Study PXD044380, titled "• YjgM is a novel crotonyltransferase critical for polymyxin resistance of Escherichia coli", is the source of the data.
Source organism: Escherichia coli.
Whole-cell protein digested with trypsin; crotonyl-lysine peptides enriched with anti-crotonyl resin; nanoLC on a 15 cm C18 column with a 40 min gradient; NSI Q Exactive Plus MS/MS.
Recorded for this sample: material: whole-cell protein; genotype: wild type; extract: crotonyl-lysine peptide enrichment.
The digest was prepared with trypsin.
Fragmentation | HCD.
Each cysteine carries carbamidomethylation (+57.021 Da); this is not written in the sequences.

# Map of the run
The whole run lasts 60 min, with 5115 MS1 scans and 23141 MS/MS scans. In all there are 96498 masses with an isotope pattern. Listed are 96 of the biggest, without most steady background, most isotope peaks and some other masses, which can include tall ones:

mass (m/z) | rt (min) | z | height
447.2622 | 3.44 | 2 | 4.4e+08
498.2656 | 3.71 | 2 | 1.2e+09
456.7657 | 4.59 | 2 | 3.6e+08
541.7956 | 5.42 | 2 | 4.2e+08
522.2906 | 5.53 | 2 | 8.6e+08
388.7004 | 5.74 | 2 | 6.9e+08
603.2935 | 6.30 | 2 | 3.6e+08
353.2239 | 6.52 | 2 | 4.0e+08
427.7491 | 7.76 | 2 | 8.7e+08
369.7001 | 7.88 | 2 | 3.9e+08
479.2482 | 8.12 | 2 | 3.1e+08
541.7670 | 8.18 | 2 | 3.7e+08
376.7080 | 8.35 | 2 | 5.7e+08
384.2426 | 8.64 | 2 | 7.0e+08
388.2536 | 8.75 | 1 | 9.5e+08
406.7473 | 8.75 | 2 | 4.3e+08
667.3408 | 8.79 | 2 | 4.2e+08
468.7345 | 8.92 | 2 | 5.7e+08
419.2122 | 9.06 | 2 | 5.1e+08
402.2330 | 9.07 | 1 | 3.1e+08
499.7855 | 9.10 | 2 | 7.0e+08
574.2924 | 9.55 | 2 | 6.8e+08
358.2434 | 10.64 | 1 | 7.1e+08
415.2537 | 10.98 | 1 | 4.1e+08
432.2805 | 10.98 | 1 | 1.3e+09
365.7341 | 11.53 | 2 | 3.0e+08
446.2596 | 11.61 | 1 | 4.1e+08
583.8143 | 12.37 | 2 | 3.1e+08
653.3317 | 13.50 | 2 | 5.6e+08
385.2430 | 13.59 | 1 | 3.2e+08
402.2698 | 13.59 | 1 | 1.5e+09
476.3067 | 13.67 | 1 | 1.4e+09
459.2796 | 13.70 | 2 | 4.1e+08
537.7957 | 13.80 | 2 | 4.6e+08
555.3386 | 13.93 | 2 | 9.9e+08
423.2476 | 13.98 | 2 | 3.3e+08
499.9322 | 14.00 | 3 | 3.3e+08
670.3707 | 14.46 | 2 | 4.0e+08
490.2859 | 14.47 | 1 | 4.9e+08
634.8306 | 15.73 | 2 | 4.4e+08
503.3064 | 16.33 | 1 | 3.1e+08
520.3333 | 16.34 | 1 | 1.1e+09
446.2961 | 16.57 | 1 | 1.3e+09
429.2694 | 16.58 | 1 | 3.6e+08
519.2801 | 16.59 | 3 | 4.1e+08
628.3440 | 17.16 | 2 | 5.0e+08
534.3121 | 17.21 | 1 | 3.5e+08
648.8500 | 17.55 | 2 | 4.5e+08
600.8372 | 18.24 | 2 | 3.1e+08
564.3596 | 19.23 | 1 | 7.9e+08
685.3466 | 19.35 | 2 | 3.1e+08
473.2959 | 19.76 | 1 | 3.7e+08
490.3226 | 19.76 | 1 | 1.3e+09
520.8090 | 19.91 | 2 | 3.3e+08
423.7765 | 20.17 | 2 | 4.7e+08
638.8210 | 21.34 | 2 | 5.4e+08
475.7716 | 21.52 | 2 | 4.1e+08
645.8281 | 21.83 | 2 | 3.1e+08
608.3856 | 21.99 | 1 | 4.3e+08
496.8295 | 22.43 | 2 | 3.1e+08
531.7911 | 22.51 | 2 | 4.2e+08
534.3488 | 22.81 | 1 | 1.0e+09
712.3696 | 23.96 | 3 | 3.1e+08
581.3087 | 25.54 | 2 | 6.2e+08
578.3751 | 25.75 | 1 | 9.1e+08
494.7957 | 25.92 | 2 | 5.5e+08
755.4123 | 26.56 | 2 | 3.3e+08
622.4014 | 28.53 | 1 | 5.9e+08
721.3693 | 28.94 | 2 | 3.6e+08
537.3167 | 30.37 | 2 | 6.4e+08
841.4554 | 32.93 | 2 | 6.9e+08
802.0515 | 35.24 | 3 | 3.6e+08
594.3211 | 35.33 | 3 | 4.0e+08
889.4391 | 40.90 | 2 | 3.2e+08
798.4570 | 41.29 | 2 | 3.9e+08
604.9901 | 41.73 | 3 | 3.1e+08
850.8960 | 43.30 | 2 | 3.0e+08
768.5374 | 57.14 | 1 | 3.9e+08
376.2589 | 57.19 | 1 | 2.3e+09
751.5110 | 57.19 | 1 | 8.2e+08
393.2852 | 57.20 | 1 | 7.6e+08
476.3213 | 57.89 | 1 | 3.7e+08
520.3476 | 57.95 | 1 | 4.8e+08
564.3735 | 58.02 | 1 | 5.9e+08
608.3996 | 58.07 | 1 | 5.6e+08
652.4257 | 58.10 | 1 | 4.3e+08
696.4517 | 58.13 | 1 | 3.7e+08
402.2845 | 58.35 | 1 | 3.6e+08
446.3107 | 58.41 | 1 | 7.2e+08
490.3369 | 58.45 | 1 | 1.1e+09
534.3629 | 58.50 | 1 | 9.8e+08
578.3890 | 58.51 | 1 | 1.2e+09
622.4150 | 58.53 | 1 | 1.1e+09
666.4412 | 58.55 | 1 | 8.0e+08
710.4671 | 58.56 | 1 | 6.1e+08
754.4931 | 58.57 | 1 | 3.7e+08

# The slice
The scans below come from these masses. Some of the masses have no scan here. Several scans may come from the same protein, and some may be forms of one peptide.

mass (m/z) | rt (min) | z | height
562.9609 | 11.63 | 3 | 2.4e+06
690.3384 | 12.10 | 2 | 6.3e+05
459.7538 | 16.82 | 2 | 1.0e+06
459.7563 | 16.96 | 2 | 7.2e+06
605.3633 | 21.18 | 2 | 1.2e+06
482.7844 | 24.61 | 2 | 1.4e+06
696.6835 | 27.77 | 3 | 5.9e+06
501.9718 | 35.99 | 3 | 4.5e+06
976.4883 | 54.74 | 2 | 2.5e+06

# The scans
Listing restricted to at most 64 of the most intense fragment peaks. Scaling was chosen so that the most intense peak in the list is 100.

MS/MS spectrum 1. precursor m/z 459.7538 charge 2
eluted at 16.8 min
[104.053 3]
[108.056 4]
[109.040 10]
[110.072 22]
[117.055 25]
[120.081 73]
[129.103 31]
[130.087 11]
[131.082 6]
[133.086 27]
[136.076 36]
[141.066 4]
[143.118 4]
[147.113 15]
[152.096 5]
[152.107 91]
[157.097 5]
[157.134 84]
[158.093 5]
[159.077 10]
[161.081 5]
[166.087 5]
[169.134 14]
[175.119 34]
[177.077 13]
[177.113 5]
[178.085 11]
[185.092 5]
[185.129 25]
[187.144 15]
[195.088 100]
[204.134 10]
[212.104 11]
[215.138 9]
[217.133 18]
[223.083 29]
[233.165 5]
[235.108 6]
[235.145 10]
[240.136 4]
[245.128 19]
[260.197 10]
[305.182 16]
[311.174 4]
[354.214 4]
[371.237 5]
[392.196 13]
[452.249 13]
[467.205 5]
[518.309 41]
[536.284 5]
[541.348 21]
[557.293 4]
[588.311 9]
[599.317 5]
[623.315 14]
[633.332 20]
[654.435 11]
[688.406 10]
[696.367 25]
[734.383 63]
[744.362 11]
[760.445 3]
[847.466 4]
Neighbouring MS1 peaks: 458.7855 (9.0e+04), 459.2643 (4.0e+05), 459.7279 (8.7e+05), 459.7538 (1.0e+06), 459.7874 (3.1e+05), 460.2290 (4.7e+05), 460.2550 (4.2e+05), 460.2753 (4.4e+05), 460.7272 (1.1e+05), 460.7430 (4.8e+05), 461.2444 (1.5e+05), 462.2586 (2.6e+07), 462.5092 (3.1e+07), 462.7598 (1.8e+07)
Shortlist: {"ALTDFK(+68.03)R": "near certain"}
From: Inducible lysine decarboxylase (cadA, P0A9H4)
Labelled peaks: y1 = 175.12; y2 = 371.24; y3 = 518.31; y4 = 633.33; y5 = 734.38; y6 = 847.47; b2 = 185.13; y1-NH3 = 158.09; y2-NH3 = 354.21; a2 = 157.13; immonium F = 120.08

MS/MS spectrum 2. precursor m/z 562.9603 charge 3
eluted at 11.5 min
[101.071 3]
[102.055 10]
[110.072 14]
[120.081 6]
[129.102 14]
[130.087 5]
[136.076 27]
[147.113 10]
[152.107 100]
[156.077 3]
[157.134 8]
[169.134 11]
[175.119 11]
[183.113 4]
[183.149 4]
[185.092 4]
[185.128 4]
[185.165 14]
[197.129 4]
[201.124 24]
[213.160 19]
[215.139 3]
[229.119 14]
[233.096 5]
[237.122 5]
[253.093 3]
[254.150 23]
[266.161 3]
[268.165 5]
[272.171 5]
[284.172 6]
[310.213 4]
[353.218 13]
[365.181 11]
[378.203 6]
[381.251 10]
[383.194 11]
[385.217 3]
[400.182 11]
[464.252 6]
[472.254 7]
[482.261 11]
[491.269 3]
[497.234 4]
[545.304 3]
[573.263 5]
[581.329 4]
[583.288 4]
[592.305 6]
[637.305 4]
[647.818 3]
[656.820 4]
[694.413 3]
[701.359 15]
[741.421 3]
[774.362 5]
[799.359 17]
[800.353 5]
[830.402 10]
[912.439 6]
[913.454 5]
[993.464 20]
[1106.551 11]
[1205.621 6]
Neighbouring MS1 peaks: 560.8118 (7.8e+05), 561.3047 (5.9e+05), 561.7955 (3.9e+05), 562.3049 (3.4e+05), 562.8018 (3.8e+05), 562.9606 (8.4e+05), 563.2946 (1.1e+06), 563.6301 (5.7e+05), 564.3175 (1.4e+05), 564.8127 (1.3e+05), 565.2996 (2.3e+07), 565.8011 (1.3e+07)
Shortlist: {"VEGK(+68.03)VIYETQSTHK": "near certain"}
From: Inducible lysine decarboxylase (cadA, P0A9H4)
Labelled peaks: y1 = 147.11; y2 = 284.17; y3 = 385.22; y4 = 472.25; y6 = 701.36; y7 = 830.40; y8 = 993.46; y8(2+) = 497.23; y9 = 1106.55; y10 = 1205.62; b2 = 229.12; b4 = 482.26; b5 = 581.33; b6 = 694.41; y1-H2O = 129.10; y1-NH3 = 130.09; y2-H2O = 266.16; y5-NH3 = 583.29; b4-H2O = 464.25; a2 = 201.12; internal GK(+68.03)V = 353.22; internal EGK(+68.03)-H2O = 365.18; internal EGK(+68.03) = 383.19; immonium Q = 101.07; immonium E = 102.06; immonium H = 110.07; immonium Y = 136.08

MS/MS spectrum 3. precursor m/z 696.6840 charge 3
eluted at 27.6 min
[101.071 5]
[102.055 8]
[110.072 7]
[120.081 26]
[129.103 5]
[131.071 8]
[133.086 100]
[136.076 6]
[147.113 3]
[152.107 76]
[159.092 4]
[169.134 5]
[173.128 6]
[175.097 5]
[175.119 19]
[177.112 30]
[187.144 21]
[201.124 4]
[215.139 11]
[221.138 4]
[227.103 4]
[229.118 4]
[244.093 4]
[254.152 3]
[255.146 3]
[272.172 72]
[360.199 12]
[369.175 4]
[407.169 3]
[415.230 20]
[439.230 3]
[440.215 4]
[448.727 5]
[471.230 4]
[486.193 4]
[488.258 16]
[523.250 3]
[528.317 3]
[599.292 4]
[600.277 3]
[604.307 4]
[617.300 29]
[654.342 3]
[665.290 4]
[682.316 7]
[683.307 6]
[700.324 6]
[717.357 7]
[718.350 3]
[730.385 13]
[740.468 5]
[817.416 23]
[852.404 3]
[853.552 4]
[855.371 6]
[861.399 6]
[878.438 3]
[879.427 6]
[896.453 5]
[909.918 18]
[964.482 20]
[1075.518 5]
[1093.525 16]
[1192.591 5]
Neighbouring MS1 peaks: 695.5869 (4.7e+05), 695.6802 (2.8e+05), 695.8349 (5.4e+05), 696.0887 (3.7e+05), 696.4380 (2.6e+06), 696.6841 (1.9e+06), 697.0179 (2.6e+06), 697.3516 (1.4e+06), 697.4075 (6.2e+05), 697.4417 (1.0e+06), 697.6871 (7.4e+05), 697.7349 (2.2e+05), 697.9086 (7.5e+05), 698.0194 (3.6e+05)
Shortlist: {"TLNENQK(+68.03)VEFSIEQGQR": "near certain"}
From: Cold shock-like protein CspG (cspG, P0A980)
Labelled peaks: y1 = 175.12; y3 = 360.20; y4 = 488.26; y5 = 617.30; y6 = 730.39; y7 = 817.42; y8 = 964.48; y9 = 1093.53; y10 = 1192.59; b2 = 215.14; b6 = 700.32; b7 = 896.45; b7(2+) = 448.73; y4-NH3 = 471.23; y5-H2O = 599.29; y5-NH3 = 600.28; y9-H2O = 1075.52; b4-H2O = 440.22; b6-H2O = 682.32; b7-H2O = 878.44; b7-NH3 = 879.43; a2 = 187.14; internal NQK(+68.03) = 439.23; internal NENQ = 486.19; immonium Q = 101.07; immonium E = 102.06; immonium F = 120.08

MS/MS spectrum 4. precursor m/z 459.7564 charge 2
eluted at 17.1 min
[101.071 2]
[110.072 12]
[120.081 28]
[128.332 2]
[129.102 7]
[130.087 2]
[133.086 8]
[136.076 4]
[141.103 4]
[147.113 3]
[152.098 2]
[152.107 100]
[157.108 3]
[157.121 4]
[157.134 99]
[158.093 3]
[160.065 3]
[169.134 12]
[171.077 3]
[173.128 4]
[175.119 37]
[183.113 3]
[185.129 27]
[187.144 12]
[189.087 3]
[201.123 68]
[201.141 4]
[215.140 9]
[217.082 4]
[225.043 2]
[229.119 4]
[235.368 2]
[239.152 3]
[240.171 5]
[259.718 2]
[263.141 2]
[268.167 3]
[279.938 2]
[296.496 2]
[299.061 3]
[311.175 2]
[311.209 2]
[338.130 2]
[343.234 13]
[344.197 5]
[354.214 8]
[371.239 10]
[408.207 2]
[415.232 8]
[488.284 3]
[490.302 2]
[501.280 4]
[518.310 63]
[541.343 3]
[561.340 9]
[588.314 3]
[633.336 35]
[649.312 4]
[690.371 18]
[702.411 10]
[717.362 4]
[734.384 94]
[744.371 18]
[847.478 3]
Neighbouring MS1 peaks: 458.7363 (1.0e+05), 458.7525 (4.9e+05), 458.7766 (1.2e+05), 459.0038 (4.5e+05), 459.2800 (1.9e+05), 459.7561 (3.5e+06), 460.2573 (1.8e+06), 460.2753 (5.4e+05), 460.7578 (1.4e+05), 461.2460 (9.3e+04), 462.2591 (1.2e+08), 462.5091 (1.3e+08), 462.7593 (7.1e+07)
The same precursor as scan 1 and at about the same time. Shared peaks include scan 1's b2, y1, y2, y3, y4 and y5.
Shortlist: {"ALTDFK(+68.03)R": "near certain"}
From: Inducible lysine decarboxylase (cadA, P0A9H4)
Labelled peaks: y1 = 175.12; y2 = 371.24; y3 = 518.31; y4 = 633.34; y5 = 734.38; b2 = 185.13; y1-H2O = 157.11; y1-NH3 = 158.09; y2-NH3 = 354.21; y3-NH3 = 501.28; y5-NH3 = 717.36; y6-H2O(2+) = 415.23; b3-H2O = 268.17; a2 = 157.13; internal LT-CO = 187.14; internal TD-CO = 189.09; internal LT = 215.14; internal TD = 217.08; internal FK(+68.03) = 344.20; immonium F = 120.08

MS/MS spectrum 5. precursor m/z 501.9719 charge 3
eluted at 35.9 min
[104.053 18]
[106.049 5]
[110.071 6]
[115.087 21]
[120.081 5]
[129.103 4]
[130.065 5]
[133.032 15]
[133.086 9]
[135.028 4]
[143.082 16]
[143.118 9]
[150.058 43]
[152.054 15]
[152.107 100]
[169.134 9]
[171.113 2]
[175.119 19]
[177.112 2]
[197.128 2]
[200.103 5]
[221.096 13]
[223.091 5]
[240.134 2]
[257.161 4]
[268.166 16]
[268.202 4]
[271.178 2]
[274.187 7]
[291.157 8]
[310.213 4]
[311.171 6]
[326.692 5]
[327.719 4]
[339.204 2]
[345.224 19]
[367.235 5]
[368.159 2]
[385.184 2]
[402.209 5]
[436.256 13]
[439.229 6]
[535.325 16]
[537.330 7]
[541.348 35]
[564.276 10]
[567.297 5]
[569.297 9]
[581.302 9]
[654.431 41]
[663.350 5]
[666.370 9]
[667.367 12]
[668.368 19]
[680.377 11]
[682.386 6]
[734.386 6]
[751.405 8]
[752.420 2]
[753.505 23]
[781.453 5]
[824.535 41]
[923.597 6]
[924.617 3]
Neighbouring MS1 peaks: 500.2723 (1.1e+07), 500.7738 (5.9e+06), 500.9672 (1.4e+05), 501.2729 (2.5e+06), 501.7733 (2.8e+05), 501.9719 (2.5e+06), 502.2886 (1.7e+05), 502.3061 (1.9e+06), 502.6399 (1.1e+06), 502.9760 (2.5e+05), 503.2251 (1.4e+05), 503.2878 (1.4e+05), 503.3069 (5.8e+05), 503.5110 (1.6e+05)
Shortlist: no confident match

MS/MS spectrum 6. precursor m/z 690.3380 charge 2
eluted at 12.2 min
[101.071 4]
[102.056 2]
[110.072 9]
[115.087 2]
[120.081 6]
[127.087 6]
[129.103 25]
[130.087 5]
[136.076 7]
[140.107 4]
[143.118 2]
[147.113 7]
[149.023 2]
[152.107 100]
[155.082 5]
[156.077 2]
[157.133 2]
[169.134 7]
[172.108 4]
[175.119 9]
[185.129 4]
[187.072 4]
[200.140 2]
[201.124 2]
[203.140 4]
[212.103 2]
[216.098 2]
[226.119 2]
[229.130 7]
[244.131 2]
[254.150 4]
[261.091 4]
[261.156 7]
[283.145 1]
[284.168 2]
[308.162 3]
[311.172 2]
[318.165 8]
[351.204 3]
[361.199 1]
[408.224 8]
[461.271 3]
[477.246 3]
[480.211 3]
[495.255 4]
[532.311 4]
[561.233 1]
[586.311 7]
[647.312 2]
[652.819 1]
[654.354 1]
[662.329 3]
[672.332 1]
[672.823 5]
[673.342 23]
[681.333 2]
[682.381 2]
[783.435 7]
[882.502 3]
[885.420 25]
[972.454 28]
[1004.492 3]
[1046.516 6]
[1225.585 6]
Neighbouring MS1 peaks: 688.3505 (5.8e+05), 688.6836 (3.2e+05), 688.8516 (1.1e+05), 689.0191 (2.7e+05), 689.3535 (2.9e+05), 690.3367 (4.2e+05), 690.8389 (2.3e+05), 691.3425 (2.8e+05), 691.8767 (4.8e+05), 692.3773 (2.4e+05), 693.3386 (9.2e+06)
Shortlist: {"GPGK(+68.03)SPDSPQWR": "near certain"}
From: Outer-membrane lipoprotein LolB (lolB, P61321)
Labelled peaks: y1 = 175.12; y2 = 361.20; y4 = 586.31; y5 = 673.34; y7 = 885.42; y8 = 972.45; y10 = 1225.59; b2 = 155.08; b3 = 212.10; b4 = 408.22; b5 = 495.26; y11-H2O(2+) = 652.82; b5-H2O = 477.25; a2 = 127.09; p-H2O(2+) = 681.33; internal PGK(+68.03) = 351.20; immonium Q = 101.07

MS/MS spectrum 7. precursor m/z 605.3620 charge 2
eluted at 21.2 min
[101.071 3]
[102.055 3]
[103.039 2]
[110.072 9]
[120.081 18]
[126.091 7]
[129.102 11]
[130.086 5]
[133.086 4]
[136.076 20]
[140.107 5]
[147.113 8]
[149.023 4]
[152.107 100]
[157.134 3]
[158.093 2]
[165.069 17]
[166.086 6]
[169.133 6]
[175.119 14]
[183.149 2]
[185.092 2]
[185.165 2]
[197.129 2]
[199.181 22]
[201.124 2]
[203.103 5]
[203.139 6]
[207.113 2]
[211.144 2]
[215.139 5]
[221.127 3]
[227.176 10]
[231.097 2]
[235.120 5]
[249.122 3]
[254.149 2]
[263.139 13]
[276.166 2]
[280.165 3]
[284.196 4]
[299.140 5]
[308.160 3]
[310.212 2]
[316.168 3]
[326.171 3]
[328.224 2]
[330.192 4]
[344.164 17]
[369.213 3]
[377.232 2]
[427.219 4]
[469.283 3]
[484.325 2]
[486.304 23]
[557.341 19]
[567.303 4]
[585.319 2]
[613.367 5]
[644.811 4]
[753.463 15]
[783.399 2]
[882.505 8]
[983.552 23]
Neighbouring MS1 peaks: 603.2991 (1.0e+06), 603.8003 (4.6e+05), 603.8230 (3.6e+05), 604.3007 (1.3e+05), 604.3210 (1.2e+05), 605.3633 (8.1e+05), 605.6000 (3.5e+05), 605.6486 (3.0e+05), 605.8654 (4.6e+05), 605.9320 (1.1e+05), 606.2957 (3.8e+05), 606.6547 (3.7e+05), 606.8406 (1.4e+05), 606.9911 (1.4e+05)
Shortlist: {"LLTEK(+68.03)APLTR": "near certain"}
From: Uncharacterized protein YjjU (yjjU, P39407)
Labelled peaks: y1 = 175.12; y2 = 276.17; y4 = 486.30; y5 = 557.34; y6 = 753.46; y6(2+) = 377.23; y7 = 882.51; y8 = 983.55; b2 = 227.18; b3 = 328.22; y1-NH3 = 158.09; b3-H2O = 310.21; a2 = 199.18; internal TEK(+68.03) = 427.22; immonium E = 102.06

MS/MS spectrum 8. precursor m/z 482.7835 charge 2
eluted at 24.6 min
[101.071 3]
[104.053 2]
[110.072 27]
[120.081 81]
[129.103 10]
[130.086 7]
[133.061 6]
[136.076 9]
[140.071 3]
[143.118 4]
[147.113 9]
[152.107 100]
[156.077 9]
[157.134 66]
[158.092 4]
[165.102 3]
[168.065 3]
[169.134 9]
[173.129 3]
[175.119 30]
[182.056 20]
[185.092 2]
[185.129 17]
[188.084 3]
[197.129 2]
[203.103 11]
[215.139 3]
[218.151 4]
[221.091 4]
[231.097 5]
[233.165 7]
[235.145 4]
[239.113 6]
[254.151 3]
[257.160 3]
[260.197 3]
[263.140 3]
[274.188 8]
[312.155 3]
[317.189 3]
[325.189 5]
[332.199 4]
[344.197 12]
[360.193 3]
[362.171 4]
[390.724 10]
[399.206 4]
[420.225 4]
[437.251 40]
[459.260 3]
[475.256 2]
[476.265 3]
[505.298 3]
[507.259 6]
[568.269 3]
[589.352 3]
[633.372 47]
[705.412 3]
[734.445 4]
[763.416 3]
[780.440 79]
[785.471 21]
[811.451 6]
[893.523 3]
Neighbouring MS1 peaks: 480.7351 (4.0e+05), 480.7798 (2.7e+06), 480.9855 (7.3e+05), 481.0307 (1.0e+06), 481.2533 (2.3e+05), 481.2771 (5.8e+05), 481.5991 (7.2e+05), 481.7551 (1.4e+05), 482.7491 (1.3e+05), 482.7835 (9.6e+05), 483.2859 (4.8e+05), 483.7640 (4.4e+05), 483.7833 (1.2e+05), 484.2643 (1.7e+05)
Shortlist: {"ALFK(+68.03)YVR": "near certain"}
From: Inducible lysine decarboxylase (cadA, P0A9H4)
Labelled peaks: y1 = 175.12; y2 = 274.19; y3 = 437.25; y4 = 633.37; y4(2+) = 317.19; y5 = 780.44; y5(2+) = 390.72; y6 = 893.52; b2 = 185.13; b3 = 332.20; y1-NH3 = 158.09; y2-NH3 = 257.16; y3-NH3 = 420.23; y5-NH3 = 763.42; a2 = 157.13; internal YV-CO = 235.15; internal YV = 263.14; internal FK(+68.03) = 344.20; internal K(+68.03)Y = 360.19; internal K(+68.03)YV = 459.26; internal FK(+68.03)Y = 507.26; immonium F = 120.08; immonium Y = 136.08

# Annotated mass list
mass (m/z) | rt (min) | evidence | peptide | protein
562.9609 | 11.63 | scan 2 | VEGK(+68.03)VIYETQSTHK | cadA
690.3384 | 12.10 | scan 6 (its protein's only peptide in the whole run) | GPGK(+68.03)SPDSPQWR | lolB (rests on one peptide)
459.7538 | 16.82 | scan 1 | ALTDFK(+68.03)R | cadA
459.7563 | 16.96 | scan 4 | ALTDFK(+68.03)R | cadA
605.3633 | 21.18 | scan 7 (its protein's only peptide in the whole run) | LLTEK(+68.03)APLTR | yjjU (rests on one peptide)
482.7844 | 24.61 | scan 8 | ALFK(+68.03)YVR | cadA
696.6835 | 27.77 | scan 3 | TLNENQK(+68.03)VEFSIEQGQR | cspG
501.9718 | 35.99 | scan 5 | unknown | -
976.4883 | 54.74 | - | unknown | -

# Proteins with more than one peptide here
- Scans 1, 2, 4 and 8: 3 peptides of Inducible lysine decarboxylase (cadA, P0A9H4). These scans cover residues 135-141, 354-367 and 552-558 of its 715 residues.